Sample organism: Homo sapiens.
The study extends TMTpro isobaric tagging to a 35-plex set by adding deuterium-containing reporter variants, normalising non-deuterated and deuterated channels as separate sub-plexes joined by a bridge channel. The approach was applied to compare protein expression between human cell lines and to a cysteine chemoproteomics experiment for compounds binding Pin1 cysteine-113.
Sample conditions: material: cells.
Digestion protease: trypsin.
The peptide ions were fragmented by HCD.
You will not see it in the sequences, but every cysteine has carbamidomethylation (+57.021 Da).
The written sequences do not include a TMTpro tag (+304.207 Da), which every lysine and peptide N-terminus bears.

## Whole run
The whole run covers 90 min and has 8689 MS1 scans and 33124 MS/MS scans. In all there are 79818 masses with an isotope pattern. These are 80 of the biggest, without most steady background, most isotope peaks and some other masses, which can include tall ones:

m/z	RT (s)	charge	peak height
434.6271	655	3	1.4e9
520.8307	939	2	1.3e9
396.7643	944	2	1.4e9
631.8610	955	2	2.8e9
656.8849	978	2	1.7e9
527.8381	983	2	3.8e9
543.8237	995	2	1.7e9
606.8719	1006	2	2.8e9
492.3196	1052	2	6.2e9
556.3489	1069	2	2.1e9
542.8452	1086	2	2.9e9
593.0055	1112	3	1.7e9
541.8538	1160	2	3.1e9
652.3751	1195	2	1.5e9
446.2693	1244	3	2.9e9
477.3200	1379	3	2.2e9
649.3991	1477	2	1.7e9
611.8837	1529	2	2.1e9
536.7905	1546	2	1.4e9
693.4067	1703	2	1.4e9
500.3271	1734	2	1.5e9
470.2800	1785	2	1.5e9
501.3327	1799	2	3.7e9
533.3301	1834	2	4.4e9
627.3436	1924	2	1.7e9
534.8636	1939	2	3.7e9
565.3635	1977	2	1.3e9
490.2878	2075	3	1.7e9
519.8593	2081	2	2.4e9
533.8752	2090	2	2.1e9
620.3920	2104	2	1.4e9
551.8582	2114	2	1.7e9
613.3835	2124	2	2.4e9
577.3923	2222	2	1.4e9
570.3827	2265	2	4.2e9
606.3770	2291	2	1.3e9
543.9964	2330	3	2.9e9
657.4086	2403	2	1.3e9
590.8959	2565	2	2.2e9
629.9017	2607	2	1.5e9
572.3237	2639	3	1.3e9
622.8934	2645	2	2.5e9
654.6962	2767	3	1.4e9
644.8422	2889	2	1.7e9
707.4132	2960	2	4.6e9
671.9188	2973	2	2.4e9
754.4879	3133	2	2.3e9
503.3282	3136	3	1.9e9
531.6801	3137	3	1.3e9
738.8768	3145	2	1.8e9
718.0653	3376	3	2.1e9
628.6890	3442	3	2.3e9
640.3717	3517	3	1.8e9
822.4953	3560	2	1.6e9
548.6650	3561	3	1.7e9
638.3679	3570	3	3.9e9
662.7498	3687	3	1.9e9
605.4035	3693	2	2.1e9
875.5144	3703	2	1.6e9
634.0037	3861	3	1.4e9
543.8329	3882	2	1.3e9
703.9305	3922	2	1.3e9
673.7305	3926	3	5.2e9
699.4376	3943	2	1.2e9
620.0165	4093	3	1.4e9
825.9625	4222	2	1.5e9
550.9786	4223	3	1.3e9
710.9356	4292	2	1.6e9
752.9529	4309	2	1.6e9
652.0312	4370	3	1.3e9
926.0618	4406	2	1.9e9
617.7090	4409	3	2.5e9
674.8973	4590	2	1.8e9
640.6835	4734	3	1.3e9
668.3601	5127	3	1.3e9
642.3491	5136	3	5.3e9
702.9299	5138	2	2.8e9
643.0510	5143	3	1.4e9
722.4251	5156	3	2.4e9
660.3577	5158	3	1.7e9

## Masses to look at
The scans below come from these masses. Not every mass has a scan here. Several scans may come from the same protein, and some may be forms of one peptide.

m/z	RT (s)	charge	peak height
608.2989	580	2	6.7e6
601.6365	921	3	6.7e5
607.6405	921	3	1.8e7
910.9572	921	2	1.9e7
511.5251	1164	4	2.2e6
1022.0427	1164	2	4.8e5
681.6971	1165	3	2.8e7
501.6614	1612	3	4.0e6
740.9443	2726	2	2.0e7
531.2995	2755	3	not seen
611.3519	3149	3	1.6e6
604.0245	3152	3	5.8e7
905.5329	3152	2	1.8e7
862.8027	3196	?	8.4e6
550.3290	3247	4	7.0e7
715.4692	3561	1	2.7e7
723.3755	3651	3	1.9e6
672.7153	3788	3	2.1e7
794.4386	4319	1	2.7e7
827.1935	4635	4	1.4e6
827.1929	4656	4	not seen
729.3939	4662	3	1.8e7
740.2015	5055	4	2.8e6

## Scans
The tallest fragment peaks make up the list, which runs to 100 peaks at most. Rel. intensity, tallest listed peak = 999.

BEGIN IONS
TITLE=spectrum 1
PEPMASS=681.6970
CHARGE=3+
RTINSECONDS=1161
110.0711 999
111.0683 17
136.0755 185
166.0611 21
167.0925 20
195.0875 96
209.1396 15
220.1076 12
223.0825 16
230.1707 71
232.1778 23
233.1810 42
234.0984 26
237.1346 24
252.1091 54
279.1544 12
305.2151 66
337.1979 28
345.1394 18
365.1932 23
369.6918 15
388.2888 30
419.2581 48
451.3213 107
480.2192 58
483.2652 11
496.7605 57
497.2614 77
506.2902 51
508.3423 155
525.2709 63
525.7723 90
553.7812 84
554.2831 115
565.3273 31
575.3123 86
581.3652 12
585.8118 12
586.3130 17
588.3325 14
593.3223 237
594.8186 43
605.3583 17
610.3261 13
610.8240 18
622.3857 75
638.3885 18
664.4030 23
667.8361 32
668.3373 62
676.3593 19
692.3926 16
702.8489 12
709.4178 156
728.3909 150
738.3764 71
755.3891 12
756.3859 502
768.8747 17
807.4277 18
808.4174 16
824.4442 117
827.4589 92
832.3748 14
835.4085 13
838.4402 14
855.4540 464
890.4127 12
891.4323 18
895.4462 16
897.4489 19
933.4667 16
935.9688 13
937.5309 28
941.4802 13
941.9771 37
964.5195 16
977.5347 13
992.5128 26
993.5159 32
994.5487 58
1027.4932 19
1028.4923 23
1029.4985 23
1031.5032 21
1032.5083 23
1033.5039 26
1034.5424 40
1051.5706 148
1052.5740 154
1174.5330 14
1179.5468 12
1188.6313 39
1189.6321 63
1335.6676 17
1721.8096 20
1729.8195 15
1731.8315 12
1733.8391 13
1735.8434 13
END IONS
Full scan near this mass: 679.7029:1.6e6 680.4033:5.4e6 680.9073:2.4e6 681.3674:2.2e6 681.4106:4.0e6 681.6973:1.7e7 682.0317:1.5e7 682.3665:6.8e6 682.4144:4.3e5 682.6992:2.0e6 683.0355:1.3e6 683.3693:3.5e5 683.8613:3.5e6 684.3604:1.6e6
Interpretation: NSSYVHGGLDSNGK - almost certain
Protein: Ras GTPase-activating protein-binding protein 1 (G3BP1, Q13283)
Annotated peaks:
451.3213  y1
508.3423  y2
622.3857  y3
709.4178  y4
824.4442  y5
937.5309  y6
994.5487  y7
1051.5706  y8
1188.6313  y9
594.8186  y9(2+)
419.2581  b1
506.2902  b2
593.3223  b3
756.3859  b4
855.4540  b5
992.5128  b6
496.7605  b6(2+)
525.2709  b7(2+)
553.7812  b8(2+)
610.3261  b9(2+)
667.8361  b10(2+)
605.3583  y3-NH3
692.3926  y4-NH3
1034.5424  y8-NH3
585.8118  y9-H2O(2+)
575.3123  b3-H2O
738.3764  b4-H2O
1032.5083  b7-NH3
565.3273  a3
728.3909  a4
827.4589  a5
964.5195  a6
167.0925  int. HG-CO
195.0875  int. HG
209.1396  int. VH-CO
237.1346  int. VH
252.1091  int. HGG
365.1932  int. HGGL
110.0711  Imm-H
136.0755  Imm-Y
305.2151  intact tag
554.2831  b8(2+)+i
610.8240  b9(2+)+i
1033.5039  b7-NH3+i
1052.5740  y8+i

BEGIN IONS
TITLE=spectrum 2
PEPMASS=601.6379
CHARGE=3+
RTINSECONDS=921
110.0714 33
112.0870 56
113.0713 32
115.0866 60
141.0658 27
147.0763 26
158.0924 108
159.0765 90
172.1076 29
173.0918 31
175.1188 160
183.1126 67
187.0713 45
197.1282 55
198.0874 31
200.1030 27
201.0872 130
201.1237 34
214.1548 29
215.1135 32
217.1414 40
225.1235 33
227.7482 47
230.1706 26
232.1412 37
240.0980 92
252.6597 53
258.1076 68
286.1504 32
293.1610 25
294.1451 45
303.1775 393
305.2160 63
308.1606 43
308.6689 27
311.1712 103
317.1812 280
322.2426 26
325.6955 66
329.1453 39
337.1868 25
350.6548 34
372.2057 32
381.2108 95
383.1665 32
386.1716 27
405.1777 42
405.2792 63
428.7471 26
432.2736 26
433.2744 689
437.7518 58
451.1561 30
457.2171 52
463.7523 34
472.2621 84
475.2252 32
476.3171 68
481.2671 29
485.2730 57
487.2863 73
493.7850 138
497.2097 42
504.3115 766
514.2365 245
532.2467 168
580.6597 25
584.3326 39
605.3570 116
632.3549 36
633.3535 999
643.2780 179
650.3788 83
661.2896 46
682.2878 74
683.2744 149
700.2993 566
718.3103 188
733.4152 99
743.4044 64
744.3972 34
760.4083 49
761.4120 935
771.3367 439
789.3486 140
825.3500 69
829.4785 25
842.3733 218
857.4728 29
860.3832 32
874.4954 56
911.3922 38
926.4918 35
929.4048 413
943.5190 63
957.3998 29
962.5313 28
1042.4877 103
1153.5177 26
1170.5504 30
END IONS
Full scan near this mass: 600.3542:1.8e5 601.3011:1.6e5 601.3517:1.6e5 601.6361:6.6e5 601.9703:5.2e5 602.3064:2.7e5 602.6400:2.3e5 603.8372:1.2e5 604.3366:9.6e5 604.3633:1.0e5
Interpretation: not identified

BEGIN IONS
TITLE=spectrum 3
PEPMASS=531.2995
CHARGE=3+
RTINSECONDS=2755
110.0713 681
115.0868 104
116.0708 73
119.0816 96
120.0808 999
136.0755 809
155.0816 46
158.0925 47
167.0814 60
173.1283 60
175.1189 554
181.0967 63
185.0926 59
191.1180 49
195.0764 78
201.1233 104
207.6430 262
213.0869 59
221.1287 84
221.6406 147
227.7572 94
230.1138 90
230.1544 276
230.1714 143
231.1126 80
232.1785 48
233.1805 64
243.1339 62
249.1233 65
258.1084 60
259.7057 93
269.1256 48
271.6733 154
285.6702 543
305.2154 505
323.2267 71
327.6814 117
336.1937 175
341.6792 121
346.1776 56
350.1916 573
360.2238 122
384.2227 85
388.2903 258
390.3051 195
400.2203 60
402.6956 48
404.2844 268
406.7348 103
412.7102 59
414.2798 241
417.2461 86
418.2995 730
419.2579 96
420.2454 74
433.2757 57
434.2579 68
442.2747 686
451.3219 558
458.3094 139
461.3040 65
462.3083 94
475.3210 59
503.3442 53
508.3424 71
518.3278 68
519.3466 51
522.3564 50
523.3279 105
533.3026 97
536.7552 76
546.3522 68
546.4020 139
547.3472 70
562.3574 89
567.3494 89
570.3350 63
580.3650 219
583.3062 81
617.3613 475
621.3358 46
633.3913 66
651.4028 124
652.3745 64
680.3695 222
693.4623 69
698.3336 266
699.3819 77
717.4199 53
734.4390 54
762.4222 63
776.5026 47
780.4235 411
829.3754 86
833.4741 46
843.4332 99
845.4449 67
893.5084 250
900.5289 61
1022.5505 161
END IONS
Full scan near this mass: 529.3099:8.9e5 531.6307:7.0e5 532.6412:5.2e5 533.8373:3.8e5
Interpretation: HQELYSLLER - almost certain
Protein: Isoform 2 of MAU2 chromatid cohesion factor homolog (MAU2, Q9Y6X3-2)
Annotated peaks:
175.1189  y1
417.2461  y3
617.3613  y5
780.4235  y6
893.5084  y7
1022.5505  y8
442.2747  b1
221.6406  b1(2+)
570.3350  b2
285.6702  b2(2+)
699.3819  b3
350.1916  b3(2+)
406.7348  b4(2+)
158.0925  y1-NH3
400.2203  y3-NH3
762.4222  y6-H2O
341.6792  b3-NH3(2+)
414.2798  a1
110.0713  Imm-H
136.0755  Imm-Y
305.2154  intact tag

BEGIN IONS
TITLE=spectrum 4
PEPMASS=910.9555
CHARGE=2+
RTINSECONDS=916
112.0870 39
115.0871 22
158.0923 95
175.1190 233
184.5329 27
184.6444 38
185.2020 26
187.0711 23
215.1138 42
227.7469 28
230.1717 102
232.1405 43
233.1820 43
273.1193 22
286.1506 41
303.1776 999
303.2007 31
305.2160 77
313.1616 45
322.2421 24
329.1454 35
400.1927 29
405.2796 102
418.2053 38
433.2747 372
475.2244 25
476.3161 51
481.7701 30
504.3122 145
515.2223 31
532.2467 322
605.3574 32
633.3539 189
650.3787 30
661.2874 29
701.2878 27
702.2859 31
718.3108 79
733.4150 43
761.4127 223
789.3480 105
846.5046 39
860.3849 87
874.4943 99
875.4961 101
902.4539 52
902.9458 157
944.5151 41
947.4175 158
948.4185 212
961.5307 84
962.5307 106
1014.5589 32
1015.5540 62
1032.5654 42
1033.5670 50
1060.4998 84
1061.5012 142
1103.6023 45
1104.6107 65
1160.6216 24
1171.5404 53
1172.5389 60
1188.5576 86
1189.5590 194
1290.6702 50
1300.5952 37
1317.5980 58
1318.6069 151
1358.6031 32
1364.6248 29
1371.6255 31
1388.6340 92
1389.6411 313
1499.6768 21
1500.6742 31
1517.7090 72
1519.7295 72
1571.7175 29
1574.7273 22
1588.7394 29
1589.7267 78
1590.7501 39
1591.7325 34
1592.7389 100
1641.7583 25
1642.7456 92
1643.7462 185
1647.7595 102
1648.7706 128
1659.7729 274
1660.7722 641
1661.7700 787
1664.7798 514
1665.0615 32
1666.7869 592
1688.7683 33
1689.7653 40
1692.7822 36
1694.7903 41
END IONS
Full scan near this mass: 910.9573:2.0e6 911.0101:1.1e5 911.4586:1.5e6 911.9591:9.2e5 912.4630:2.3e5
Interpretation: QAEQLSAAGEGGDAGR - almost certain
Protein: RNA-binding protein PNO1 (PNO1, Q9NRX1)
Annotated peaks:
175.1190  y1
232.1405  y2
303.1776  y3
418.2053  y4
475.2244  y5
532.2467  y6
661.2874  y7
718.3108  y8
789.3480  y9
860.3849  y10
947.4175  y11
1060.4998  y12
1188.5576  y13
1317.5980  y14
1388.6340  y15
433.2747  b1
504.3122  b2
633.3539  b3
761.4127  b4
874.4943  b5
961.5307  b6
1032.5654  b7
1103.6023  b8
1160.6216  b9
158.0923  y1-NH3
215.1138  y2-NH3
286.1506  y3-NH3
400.1927  y4-H2O
515.2223  y6-NH3
701.2878  y8-NH3
1171.5404  y13-NH3
1371.6255  y15-NH3
1014.5589  b7-H2O
405.2796  a1
476.3161  a2
605.3574  a3
733.4150  a4
846.5046  a5
187.0711  int. GE
329.1454  int. AEQ
112.0870  Imm-R-NH3
305.2160  intact tag
875.4961  b5+i
1033.5670  b7+i
1172.5389  y13-NH3+i

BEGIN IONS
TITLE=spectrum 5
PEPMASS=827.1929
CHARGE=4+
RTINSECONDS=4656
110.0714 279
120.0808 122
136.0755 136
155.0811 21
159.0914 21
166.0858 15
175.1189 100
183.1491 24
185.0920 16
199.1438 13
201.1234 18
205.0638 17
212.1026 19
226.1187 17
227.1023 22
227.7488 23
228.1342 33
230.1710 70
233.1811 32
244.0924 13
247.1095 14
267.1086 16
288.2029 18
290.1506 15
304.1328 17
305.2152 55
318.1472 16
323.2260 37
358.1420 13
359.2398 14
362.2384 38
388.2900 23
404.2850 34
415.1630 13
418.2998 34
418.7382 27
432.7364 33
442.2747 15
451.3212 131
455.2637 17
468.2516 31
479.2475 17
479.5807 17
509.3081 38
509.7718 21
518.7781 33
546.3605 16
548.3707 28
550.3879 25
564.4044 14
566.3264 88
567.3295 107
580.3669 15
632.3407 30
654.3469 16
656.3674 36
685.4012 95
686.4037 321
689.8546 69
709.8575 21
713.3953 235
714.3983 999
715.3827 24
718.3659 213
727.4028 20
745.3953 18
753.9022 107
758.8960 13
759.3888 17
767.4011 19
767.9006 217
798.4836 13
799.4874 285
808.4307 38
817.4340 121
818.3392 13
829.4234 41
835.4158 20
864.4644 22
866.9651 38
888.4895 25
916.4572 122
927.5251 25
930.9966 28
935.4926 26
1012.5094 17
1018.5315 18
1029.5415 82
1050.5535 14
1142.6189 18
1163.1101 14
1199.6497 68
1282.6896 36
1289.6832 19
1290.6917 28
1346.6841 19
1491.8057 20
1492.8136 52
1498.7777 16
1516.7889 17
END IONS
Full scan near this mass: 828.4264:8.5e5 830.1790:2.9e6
Interpretation: HVDAHATLNDGVVVQVM(ox)GLLSNNNQALR - almost certain
Protein: Ras GTPase-activating protein-binding protein 1 (G3BP1, Q13283)
Annotated peaks:
175.1189  y1
288.2029  y2
359.2398  y3
715.3827  y6
829.4234  y7
916.4572  y8
1029.5415  y9
1142.6189  y10
1199.6497  y11
1346.6841  y12
442.2747  b1
656.3674  b3
727.4028  b4
864.4644  b5
432.7364  b5(2+)
935.4926  b6
468.2516  b6(2+)
518.7781  b7(2+)
632.3407  b9(2+)
689.8546  b10(2+)
718.3659  b11(2+)
479.2475  b11(3+)
767.9006  b12(2+)
817.4340  b13(2+)
866.9651  b14(2+)
930.9966  b15(2+)
1012.5094  y9-NH3
1282.6896  y12-CH4SO
1018.5315  b7-H2O
509.7718  b7-H2O(2+)
709.8575  b11-NH3(2+)
1516.7889  b12-H2O
758.8960  b12-H2O(2+)
759.3888  b12-NH3(2+)
808.4307  b13-H2O(2+)
304.1328  int. VM(ox)G
318.1472  int. M(ox)GL
110.0714  Imm-H
305.2152  intact tag
479.5807  b11(3+)+i

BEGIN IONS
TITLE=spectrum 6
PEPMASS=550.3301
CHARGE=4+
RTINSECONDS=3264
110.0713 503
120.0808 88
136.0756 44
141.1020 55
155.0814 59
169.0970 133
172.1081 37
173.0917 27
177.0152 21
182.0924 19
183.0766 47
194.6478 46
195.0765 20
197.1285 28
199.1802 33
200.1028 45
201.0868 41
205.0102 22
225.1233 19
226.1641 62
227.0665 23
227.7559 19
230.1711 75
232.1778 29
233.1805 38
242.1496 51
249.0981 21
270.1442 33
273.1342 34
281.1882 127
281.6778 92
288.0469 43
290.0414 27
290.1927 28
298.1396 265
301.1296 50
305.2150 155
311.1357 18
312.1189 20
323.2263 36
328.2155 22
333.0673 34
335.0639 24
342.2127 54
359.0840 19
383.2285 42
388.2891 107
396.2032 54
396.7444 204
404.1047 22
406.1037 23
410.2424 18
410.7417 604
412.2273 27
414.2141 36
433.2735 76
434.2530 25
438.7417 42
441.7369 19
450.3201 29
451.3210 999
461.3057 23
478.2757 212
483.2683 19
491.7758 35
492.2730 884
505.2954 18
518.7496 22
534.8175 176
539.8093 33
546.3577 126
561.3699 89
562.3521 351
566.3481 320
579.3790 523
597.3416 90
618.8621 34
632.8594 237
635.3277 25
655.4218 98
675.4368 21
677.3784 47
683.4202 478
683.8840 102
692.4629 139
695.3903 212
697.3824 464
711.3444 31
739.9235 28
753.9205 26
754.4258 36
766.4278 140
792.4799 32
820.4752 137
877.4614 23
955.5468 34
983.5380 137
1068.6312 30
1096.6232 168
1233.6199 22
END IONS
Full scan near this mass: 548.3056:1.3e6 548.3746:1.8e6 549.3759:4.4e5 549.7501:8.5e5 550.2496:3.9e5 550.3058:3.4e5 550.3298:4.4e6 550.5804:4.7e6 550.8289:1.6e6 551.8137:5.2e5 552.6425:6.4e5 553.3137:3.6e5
Interpretation: QLHHYLPAEILQK - almost certain
Protein: Poly(A) polymerase gamma (PAPOLG, Q9BWT3)
Annotated peaks:
451.3210  y1
226.1641  y1(2+)
579.3790  y2
290.1927  y2(2+)
692.4629  y3
433.2735  b1
546.3577  b2
683.4202  b3
342.2127  b3(2+)
820.4752  b4
410.7417  b4(2+)
983.5380  b5
492.2730  b5(2+)
1096.6232  b6
597.3416  b7(2+)
632.8594  b8(2+)
697.3824  b9(2+)
753.9205  b10(2+)
561.3699  y2-H2O
562.3521  y2-NH3
281.6778  y2-NH3(2+)
675.4368  y3-NH3
483.2683  b5-H2O(2+)
539.8093  b6-H2O(2+)
655.4218  a3
792.4799  a4
955.5468  a5
1068.6312  a6
141.1020  int. PA-CO
169.0970  int. PA
173.0917  int. AE-CO
183.0766  int. AE-H2O
201.0868  int. AE
242.1496  int. LQ
273.1342  int. HY-CO
298.1396  int. PAE
301.1296  int. HY
414.2141  int. HYL
110.0713  Imm-H
136.0756  Imm-Y
305.2150  intact tag
754.4258  b10(2+)+i

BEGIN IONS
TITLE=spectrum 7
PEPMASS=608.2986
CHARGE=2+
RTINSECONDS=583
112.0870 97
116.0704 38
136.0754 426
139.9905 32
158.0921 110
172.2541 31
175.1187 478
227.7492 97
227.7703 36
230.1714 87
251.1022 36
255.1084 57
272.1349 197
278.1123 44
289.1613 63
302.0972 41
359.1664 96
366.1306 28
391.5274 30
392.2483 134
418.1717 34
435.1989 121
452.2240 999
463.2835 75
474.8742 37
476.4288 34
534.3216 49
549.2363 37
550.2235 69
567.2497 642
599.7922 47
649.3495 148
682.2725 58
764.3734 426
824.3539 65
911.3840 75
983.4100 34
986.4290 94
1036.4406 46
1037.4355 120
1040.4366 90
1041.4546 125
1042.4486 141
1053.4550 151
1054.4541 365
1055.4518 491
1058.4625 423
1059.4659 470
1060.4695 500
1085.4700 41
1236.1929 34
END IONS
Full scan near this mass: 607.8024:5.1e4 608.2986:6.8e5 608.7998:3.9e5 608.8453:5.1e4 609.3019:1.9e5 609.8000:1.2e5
Interpretation: SAADDYNR - almost certain
Protein: Sorting nexin-6 (SNX6, Q9UNH7)
Annotated peaks:
175.1187  y1
289.1613  y2
452.2240  y3
567.2497  y4
682.2725  y5
824.3539  y7
392.2483  b1
463.2835  b2
534.3216  b3
649.3495  b4
764.3734  b5
158.0921  y1-NH3
272.1349  y2-NH3
435.1989  y3-NH3
549.2363  y4-H2O
550.2235  y4-NH3
599.7922  p-NH3(2+)
278.1123  int. YN
302.0972  int. ADD
112.0870  Imm-R-NH3
136.0754  Imm-Y

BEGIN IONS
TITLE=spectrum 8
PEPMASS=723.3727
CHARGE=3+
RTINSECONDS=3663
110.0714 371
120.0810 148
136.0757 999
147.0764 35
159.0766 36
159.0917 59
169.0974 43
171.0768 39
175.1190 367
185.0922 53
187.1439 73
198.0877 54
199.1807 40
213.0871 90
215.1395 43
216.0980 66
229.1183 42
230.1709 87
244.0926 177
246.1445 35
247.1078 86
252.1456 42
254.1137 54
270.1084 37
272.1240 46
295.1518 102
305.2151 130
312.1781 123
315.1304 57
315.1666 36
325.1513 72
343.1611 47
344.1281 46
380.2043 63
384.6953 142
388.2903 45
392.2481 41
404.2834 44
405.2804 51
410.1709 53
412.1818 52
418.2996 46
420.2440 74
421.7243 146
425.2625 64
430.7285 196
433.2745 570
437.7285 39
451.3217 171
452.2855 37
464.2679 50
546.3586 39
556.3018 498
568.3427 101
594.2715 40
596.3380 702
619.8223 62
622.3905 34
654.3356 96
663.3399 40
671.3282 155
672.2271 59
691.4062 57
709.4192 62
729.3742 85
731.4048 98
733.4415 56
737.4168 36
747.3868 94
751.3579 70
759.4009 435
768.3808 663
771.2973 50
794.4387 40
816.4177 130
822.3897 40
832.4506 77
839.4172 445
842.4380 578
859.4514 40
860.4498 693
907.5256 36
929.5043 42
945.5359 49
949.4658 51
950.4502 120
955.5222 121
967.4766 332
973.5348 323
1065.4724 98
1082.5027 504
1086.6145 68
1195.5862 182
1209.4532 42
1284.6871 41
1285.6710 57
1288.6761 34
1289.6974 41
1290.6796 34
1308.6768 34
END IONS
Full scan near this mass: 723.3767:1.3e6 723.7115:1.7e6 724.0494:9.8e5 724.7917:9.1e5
Interpretation: QYYTLLN(deam)QAPDMLHR - highly likely
Protein: Ras GTPase-activating protein-binding protein 1 (G3BP1, Q13283)
Annotated peaks:
175.1190  y1
312.1781  y2
425.2625  y3
556.3018  y4
671.3282  y5
768.3808  y6
384.6953  y6(2+)
839.4172  y7
967.4766  y8
1082.5027  y9
1195.5862  y10
1308.6768  y11
433.2745  b1
596.3380  b2
759.4009  b3
860.4498  b4
973.5348  b5
1086.6145  b6
295.1518  y2-NH3
751.3579  y6-NH3
822.3897  y7-NH3
949.4658  y8-H2O
950.4502  y8-NH3
1065.4724  y9-NH3
1290.6796  y11-H2O
842.4380  b4-H2O
955.5222  b5-H2O
405.2804  a1
568.3427  a2
731.4048  a3
832.4506  a4
945.5359  a5
169.0974  int. AP
185.0922  int. PD-CO
187.1439  int. TL-CO
213.0871  int. PD
215.1395  int. TL
216.0980  int. N(deam)Q-CO
229.1183  int. LN(deam)
244.0926  int. N(deam)Q
315.1304  int. N(deam)QA
344.1281  int. PDM
412.1818  int. N(deam)QAP
594.2715  int. PDMLH
110.0714  Imm-H
136.0757  Imm-Y
305.2151  intact tag

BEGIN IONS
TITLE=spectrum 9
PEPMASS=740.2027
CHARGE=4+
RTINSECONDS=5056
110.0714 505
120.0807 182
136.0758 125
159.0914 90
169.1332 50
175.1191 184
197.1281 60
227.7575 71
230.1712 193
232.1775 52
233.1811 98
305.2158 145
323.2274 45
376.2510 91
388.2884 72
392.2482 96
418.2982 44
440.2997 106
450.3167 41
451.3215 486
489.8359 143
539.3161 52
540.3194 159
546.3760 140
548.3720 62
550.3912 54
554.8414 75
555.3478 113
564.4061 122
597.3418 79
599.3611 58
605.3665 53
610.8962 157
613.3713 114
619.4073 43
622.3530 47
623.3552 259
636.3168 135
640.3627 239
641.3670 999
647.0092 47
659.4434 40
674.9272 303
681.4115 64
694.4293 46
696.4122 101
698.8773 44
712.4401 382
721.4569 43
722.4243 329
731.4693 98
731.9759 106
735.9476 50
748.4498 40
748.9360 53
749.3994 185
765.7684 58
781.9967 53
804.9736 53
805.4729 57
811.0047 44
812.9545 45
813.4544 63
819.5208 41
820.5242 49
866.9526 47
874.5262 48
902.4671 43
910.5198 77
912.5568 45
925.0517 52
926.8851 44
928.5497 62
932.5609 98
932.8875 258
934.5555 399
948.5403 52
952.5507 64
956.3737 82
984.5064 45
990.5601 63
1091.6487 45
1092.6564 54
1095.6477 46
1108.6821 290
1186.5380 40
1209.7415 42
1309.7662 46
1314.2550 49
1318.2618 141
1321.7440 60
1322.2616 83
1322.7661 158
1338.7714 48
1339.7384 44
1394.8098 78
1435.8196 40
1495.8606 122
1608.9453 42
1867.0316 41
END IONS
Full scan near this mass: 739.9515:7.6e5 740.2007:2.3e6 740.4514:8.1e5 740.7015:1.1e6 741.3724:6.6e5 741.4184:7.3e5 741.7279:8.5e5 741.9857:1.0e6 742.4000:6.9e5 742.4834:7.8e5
Interpretation: AAKVLEQLTGQTPVFSKAR via the M+1 peak - almost certain
Protein: Large ribosomal subunit protein uL5 (RPL11, P62913)
Annotated peaks:
175.1191  y1
912.5568  y5
1108.6821  y7
554.8414  y7(2+)
1209.7415  y8
605.3665  y8(2+)
1394.8098  y10
1495.8606  y11
1608.9453  y12
804.9736  y12(2+)
376.2510  b1
440.2997  b3(2+)
489.8359  b4(2+)
546.3760  b5(2+)
610.8962  b6(2+)
674.9272  b7(2+)
731.4693  b8(2+)
781.9967  b9(2+)
874.5262  b11(2+)
925.0517  b12(2+)
1091.6487  y7-NH3
120.0807  Imm-F
305.2158  intact tag
555.3478  y7(2+)+i
731.9759  b8(2+)+i
805.4729  y12(2+)+i
1092.6564  y7-NH3+i

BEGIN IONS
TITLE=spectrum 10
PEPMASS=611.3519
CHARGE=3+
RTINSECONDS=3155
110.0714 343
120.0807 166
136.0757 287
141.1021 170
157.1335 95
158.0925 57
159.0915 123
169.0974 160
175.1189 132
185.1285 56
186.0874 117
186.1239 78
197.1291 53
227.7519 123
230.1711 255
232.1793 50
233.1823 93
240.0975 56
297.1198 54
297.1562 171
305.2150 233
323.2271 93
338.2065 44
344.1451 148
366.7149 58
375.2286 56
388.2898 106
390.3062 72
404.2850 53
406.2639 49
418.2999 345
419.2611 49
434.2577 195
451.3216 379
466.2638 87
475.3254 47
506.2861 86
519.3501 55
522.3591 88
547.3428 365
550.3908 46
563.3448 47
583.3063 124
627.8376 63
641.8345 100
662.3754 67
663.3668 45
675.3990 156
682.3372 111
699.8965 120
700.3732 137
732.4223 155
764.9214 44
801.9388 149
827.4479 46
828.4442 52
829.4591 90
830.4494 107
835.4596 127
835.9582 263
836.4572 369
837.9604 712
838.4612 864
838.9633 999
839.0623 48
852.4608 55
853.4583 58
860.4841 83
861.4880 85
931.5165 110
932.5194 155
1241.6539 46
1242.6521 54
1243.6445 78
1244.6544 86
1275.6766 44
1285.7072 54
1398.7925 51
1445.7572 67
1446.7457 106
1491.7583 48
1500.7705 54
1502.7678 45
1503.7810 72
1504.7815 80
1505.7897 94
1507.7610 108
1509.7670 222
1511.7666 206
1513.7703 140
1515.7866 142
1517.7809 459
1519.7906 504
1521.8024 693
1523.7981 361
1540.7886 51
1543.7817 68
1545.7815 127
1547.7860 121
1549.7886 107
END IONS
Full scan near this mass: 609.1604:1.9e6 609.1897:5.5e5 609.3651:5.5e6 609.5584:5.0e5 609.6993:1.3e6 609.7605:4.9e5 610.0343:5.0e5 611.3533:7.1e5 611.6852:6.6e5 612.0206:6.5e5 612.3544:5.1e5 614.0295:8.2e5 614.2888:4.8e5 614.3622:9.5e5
Interpretation: ELGQSLAQEVK and a sodium ion in place of a proton (+21.982 Da), position not fixed by the fragments - about even
Protein: Alanine--tRNA ligase, mitochondrial (AARS2, Q5JTZ9), if the peptide is right
Annotated peaks:
451.3216  y1
550.3908  y2
1285.7072  y9
1398.7925  y10
699.8965  y10(2+)
434.2577  b1
547.3428  b2
732.4223  b4
406.2639  a1
519.3501  a2
305.2150  intact tag

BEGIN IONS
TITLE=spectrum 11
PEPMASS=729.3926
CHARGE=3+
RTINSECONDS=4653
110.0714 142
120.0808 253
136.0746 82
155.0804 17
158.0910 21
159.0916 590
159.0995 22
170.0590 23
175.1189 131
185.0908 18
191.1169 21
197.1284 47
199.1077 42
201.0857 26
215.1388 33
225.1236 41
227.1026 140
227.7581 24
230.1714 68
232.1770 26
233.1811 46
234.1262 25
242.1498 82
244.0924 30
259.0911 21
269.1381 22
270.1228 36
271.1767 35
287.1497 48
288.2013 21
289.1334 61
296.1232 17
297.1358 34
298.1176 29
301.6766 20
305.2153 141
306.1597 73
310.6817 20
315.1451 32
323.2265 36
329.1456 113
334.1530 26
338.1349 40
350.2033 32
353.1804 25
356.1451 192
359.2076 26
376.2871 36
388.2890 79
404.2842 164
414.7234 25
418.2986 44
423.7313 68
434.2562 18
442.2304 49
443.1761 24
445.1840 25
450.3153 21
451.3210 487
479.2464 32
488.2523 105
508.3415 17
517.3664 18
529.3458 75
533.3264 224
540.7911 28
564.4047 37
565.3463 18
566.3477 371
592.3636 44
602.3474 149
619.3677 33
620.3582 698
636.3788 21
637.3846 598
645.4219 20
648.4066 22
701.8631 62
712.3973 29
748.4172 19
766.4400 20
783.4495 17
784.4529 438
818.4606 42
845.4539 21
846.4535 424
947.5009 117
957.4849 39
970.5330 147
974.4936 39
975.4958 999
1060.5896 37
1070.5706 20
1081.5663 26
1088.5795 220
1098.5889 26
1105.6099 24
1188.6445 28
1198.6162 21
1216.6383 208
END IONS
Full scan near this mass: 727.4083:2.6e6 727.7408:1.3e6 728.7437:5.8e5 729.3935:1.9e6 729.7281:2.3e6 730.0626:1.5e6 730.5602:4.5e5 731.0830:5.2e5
Interpretation: VESPEEIQWFADK - almost certain
Protein: Citramalyl-CoA lyase, mitochondrial (CLYBL, Q8N0X4)
Annotated peaks:
451.3210  y1
566.3477  y2
637.3846  y3
784.4529  y4
970.5330  y5
1098.5889  y6
404.2842  b1
533.3264  b2
620.3582  b3
846.4535  b5
975.4958  b6
1088.5795  b7
1216.6383  b8
619.3677  y3-H2O
310.6817  y3-NH3(2+)
766.4400  y4-H2O
1081.5663  y6-NH3
540.7911  y6-H2O(2+)
602.3474  b3-H2O
957.4849  b6-H2O
1070.5706  b7-H2O
376.2871  a1
592.3636  a3
818.4606  a5
947.5009  a6
1060.5896  a7
1188.6445  a8
185.0908  int. SP
199.1077  int. PE-CO
227.1026  int. PE
242.1498  int. IQ
259.0911  int. EE
287.1497  int. QW-CO
306.1597  int. WF-CO
315.1451  int. QW
334.1530  int. WF
338.1349  int. PEE-H2O
356.1451  int. PEE
443.1761  int. ESPE
120.0808  Imm-F
159.0916  Imm-W
305.2153  intact tag

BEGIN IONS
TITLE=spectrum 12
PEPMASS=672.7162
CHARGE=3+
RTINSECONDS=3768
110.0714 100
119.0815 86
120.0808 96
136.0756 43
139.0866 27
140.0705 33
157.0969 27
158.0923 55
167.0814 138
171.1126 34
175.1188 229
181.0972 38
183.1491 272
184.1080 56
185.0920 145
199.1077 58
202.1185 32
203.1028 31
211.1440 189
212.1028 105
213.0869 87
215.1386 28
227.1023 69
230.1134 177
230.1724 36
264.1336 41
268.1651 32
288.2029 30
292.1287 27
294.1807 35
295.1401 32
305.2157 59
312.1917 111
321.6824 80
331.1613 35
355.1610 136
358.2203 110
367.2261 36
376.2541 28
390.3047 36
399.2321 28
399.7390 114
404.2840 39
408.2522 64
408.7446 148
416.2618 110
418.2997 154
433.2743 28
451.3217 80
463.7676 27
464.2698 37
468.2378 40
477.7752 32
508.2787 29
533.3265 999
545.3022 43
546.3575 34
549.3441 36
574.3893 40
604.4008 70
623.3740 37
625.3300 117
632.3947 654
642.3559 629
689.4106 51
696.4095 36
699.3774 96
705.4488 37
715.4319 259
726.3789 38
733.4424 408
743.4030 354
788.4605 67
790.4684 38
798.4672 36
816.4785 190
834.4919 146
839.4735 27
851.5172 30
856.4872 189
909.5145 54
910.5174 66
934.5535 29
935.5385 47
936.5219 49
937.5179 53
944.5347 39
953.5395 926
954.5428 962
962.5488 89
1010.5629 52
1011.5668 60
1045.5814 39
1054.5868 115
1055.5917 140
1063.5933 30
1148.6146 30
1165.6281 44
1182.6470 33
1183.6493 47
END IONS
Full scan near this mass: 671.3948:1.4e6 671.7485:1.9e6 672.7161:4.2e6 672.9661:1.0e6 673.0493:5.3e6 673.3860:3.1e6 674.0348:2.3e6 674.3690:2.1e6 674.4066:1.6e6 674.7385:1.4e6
Interpretation: LDVTTQTPLTPEQLR - almost certain
Protein: Alanine--tRNA ligase, mitochondrial (AARS2, Q5JTZ9)
Annotated peaks:
175.1188  y1
288.2029  y2
416.2618  y3
545.3022  y4
642.3559  y5
321.6824  y5(2+)
743.4030  y6
856.4872  y7
953.5395  y8
1054.5868  y9
1182.6470  y10
418.2997  b1
533.3265  b2
632.3947  b3
733.4424  b4
834.4919  b5
962.5488  b6
1063.5933  b7
158.0923  y1-NH3
399.2321  y3-NH3
625.3300  y5-NH3
726.3789  y6-NH3
935.5385  y8-H2O
936.5219  y8-NH3
1165.6281  y10-NH3
715.4319  b4-H2O
816.4785  b5-H2O
944.5347  b6-H2O
1045.5814  b7-H2O
390.3047  a1
604.4008  a3
705.4488  a4
934.5535  a6
171.1126  int. TP-CO
181.0972  int. TP-H2O
183.1491  int. PL-CO
185.0920  int. TT-H2O
199.1077  int. TP
202.1185  int. TQ-CO
203.1028  int. TT
211.1440  int. PL
212.1028  int. TQ-H2O
215.1386  int. LT
227.1023  int. PE
230.1134  int. TQ
294.1807  int. TPL-H2O
312.1917  int. TPL
331.1613  int. TTQ
355.1610  int. PEQ
305.2157  intact tag
937.5179  y8-NH3+i
954.5428  y8+i
1055.5917  y9+i
1183.6493  y10+i

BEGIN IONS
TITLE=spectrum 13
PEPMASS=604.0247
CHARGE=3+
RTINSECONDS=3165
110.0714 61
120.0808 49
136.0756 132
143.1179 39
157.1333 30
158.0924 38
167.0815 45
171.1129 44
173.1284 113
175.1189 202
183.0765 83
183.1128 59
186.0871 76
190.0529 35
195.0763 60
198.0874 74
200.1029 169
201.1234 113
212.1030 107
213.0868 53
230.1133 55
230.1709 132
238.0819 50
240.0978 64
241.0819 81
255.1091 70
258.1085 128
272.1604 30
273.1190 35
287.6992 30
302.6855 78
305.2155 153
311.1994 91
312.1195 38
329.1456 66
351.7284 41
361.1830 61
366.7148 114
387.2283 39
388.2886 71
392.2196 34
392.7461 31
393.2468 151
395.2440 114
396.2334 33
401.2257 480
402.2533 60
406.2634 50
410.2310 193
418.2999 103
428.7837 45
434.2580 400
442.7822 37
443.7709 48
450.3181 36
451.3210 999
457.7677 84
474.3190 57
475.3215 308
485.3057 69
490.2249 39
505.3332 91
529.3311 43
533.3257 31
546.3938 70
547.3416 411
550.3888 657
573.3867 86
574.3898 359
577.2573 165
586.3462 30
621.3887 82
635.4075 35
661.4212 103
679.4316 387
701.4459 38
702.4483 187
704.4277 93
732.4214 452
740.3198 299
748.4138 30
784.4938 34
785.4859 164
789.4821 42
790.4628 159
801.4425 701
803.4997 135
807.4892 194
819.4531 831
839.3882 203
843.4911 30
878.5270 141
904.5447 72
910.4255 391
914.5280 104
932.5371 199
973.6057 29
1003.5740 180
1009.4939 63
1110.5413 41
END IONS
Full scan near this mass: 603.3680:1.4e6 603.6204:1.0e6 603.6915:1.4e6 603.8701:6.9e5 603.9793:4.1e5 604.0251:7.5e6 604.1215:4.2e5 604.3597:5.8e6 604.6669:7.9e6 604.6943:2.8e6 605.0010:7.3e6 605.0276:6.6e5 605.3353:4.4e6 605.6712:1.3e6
Interpretation: ELGQSLAQEVK - almost certain
Protein: Alanine--tRNA ligase, mitochondrial (AARS2, Q5JTZ9)
Annotated peaks:
451.3210  y1
550.3888  y2
679.4316  y3
807.4892  y4
878.5270  y5
434.2580  b1
547.3416  b2
732.4214  b4
819.4531  b5
932.5371  b6
1003.5740  b7
661.4212  y3-H2O
789.4821  y4-H2O
790.4628  y4-NH3
395.2440  y4-H2O(2+)
973.6057  y6-H2O
529.3311  b2-H2O
586.3462  b3-H2O
801.4425  b5-H2O
914.5280  b6-H2O
406.2634  a1
704.4277  a4
904.5447  a6
143.1179  int. LG-CO
158.0924  int. GQ-CO
171.1129  int. LG
173.1284  int. SL-CO
183.1128  int. SL-H2O
186.0871  int. GQ
200.1029  int. AQ
201.1234  int. SL
230.1133  int. QE-CO
240.0978  int. QE-H2O
255.1091  int. GQS-H2O
258.1085  int. QE
272.1604  int. SLA
273.1190  int. GQS
329.1456  int. AQE
305.2155  intact tag

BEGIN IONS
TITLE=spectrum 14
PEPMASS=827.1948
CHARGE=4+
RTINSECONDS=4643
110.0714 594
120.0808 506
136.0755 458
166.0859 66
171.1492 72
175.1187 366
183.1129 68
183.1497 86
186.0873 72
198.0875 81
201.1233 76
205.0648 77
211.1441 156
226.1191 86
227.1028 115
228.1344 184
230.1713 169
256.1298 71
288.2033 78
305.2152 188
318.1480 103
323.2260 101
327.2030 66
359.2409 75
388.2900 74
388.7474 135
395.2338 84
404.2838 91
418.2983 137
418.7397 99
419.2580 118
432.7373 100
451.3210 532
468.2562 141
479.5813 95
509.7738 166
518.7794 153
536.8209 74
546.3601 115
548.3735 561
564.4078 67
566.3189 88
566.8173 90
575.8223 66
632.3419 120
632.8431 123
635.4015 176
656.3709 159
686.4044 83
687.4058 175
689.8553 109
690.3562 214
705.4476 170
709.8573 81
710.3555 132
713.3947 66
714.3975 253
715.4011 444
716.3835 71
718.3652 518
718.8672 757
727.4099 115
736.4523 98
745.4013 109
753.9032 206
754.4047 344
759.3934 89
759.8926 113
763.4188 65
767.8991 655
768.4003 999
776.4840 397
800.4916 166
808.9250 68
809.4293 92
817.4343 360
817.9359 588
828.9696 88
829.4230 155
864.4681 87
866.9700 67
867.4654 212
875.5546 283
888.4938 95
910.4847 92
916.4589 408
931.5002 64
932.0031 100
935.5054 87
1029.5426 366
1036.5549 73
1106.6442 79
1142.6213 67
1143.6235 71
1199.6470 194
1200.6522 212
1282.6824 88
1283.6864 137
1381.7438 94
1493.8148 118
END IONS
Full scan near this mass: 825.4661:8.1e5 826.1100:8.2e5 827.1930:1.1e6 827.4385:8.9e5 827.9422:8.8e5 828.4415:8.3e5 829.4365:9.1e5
Same precursor as scan 5 and at about the same time. The peaks in common include scan 5's y1, y2, y3, y7, y8, y9, y10 and y11.
Interpretation: HVDAHATLNDGVVVQVM(ox)GLLSNNNQALR - highly likely
Protein: Ras GTPase-activating protein-binding protein 1 (G3BP1, Q13283)
Annotated peaks:
175.1187  y1
288.2033  y2
359.2409  y3
829.4230  y7
916.4589  y8
1029.5426  y9
1142.6213  y10
1199.6470  y11
656.3709  b3
727.4099  b4
864.4681  b5
432.7373  b5(2+)
935.5054  b6
468.2562  b6(2+)
1036.5549  b7
518.7794  b7(2+)
632.3419  b9(2+)
689.8553  b10(2+)
718.3652  b11(2+)
767.8991  b12(2+)
817.4343  b13(2+)
866.9700  b14(2+)
1282.6824  y12-CH4SO
509.7738  b7-H2O(2+)
566.3189  b8-H2O(2+)
709.8573  b11-NH3(2+)
759.3934  b12-NH3(2+)
808.9250  b13-NH3(2+)
318.1480  int. M(ox)GL
327.2030  int. VVQ
110.0714  Imm-H
305.2152  intact tag
566.8173  b8-H2O(2+)+i
632.8431  b9(2+)+i
710.3555  b11-NH3(2+)+i
718.8672  b11(2+)+i
759.8926  b12-NH3(2+)+i
768.4003  b12(2+)+i
809.4293  b13-NH3(2+)+i
817.9359  b13(2+)+i
1143.6235  y10+i
1200.6522  y11+i
1283.6864  y12-CH4SO+i

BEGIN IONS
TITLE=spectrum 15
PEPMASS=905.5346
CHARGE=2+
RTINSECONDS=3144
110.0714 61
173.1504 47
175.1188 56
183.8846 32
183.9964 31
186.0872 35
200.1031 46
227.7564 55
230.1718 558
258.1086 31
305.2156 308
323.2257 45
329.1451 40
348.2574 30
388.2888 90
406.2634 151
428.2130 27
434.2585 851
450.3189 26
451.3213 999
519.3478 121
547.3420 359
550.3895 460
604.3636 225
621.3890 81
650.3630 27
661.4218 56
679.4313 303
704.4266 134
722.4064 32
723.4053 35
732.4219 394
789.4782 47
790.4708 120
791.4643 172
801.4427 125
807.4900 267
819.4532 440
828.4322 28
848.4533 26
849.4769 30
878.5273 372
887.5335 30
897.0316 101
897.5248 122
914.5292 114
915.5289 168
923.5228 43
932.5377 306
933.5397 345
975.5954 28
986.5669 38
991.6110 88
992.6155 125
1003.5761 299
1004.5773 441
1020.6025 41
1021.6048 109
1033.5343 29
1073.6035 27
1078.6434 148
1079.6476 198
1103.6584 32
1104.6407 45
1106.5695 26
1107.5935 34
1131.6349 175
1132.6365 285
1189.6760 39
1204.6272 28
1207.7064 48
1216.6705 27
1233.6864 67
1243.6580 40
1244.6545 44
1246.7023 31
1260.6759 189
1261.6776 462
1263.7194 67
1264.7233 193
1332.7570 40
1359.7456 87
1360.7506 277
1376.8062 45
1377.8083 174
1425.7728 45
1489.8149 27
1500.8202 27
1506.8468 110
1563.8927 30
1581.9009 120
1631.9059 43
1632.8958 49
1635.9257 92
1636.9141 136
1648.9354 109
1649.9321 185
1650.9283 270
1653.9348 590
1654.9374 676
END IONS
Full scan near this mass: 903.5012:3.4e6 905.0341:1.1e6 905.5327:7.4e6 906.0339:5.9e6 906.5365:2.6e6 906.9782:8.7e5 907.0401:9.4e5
The same neutral mass as scan 13, in a different charge state and at about the same time. The peaks in common include that scan's b5, b6, b7, y1, y2, y3, y4 and y5.
Interpretation: ELGQSLAQEVK - almost certain
Protein: Alanine--tRNA ligase, mitochondrial (AARS2, Q5JTZ9)
Annotated peaks:
451.3213  y1
550.3895  y2
679.4313  y3
807.4900  y4
878.5273  y5
991.6110  y6
1078.6434  y7
1263.7194  y9
1376.8062  y10
434.2585  b1
547.3420  b2
604.3636  b3
732.4219  b4
819.4532  b5
932.5377  b6
1003.5761  b7
1131.6349  b8
1260.6759  b9
1359.7456  b10
661.4218  y3-H2O
789.4782  y4-H2O
790.4708  y4-NH3
1189.6760  y8-NH3
1246.7023  y9-NH3
801.4427  b5-H2O
914.5292  b6-H2O
1243.6580  b9-NH3
406.2634  a1
519.3478  a2
704.4266  a4
791.4643  a5
186.0872  int. GQ
200.1031  int. AQ
258.1086  int. QE
329.1451  int. AQE
428.2130  int. AQEV
305.2156  intact tag
933.5397  b6+i
1079.6476  y7+i
1244.6545  b9-NH3+i

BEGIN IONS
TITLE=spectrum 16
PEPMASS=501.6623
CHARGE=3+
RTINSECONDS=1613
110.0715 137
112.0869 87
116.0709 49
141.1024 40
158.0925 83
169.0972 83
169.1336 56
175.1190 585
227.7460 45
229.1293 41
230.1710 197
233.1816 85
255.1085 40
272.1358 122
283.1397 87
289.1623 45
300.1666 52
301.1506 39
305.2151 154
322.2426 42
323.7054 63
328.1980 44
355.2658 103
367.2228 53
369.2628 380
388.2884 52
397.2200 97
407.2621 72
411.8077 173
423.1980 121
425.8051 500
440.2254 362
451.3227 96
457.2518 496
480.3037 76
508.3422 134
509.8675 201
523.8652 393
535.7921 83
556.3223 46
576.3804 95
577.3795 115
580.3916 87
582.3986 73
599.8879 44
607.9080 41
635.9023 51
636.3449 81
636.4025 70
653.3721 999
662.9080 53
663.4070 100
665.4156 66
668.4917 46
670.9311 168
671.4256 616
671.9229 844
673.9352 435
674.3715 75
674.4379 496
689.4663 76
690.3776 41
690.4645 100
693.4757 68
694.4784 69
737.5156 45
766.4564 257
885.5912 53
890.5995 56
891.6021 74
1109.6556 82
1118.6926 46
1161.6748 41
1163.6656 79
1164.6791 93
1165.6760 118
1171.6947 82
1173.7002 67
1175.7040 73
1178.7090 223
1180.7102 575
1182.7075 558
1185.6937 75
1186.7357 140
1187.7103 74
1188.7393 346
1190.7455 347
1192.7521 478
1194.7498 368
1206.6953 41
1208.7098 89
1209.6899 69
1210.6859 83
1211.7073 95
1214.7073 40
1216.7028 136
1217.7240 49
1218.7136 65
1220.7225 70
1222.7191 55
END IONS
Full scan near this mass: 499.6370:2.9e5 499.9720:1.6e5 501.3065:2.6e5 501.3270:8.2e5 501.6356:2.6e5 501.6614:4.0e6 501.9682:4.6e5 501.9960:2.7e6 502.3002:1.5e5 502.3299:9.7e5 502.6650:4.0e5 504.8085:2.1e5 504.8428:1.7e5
Interpretation: KIPVPANR - almost certain
Protein: RNA-binding protein PNO1 (PNO1, Q9NRX1)
Annotated peaks:
175.1190  y1
289.1623  y2
457.2518  y4
229.1293  y4(2+)
556.3223  y5
653.3721  y6
766.4564  y7
737.5156  b1
369.2628  b1(2+)
425.8051  b2(2+)
523.8652  b4(2+)
607.9080  b6(2+)
158.0925  y1-NH3
272.1358  y2-NH3
440.2254  y4-NH3
636.3449  y6-NH3
283.1397  int. PAN
407.2621  int. IPVP
112.0869  Imm-R-NH3
305.2151  intact tag

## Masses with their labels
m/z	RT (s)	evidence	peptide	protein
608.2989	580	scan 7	SAADDYNR	SNX6
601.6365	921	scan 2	unlabelled	-
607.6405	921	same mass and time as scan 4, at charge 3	QAEQLSAAGEGGDAGR	PNO1
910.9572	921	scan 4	QAEQLSAAGEGGDAGR	PNO1
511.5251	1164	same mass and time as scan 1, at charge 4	NSSYVHGGLDSNGK	G3BP1
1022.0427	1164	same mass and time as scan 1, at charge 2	NSSYVHGGLDSNGK	G3BP1
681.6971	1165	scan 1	NSSYVHGGLDSNGK	G3BP1
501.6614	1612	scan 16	KIPVPANR	PNO1
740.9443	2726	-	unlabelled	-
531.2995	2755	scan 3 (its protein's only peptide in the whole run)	HQELYSLLER	MAU2 (rests on one peptide)
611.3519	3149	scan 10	ELGQSLAQEVK and a sodium ion in place of a proton (+21.982 Da), position not fixed by the fragments (only a guess)	AARS2, if the peptide is right
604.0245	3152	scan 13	ELGQSLAQEVK	AARS2
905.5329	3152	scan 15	ELGQSLAQEVK	AARS2
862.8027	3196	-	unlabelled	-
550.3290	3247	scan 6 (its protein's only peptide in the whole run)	QLHHYLPAEILQK	PAPOLG (rests on one peptide)
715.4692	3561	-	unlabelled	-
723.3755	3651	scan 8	QYYTLLN(deam)QAPDMLHR	G3BP1
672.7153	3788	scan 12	LDVTTQTPLTPEQLR	AARS2
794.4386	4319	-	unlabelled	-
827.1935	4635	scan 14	HVDAHATLNDGVVVQVM(ox)GLLSNNNQALR	G3BP1
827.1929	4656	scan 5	HVDAHATLNDGVVVQVM(ox)GLLSNNNQALR	G3BP1
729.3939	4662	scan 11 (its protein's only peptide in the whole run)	VESPEEIQWFADK	CLYBL (rests on one peptide)
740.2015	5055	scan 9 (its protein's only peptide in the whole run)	AAKVLEQLTGQTPVFSKAR via the M+1 peak	RPL11 (rests on one peptide)

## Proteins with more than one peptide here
- Scans 1, 5, 8 and 14: 3 peptides of Ras GTPase-activating protein-binding protein 1 (G3BP1, Q13283). These scans cover residues 18-32, 37-50 and 79-106 of its 466 residues.
- Scans 4 and 16: 2 peptides of RNA-binding protein PNO1 (PNO1, Q9NRX1). These scans cover residues 31-46 and 77-84 of its 252 residues.
- Scans 12, 13 and 15: 2 peptides of Alanine--tRNA ligase, mitochondrial (AARS2, Q5JTZ9). These scans cover residues 664-678 and 791-801 of its 985 residues. Scan 10 may belong here too.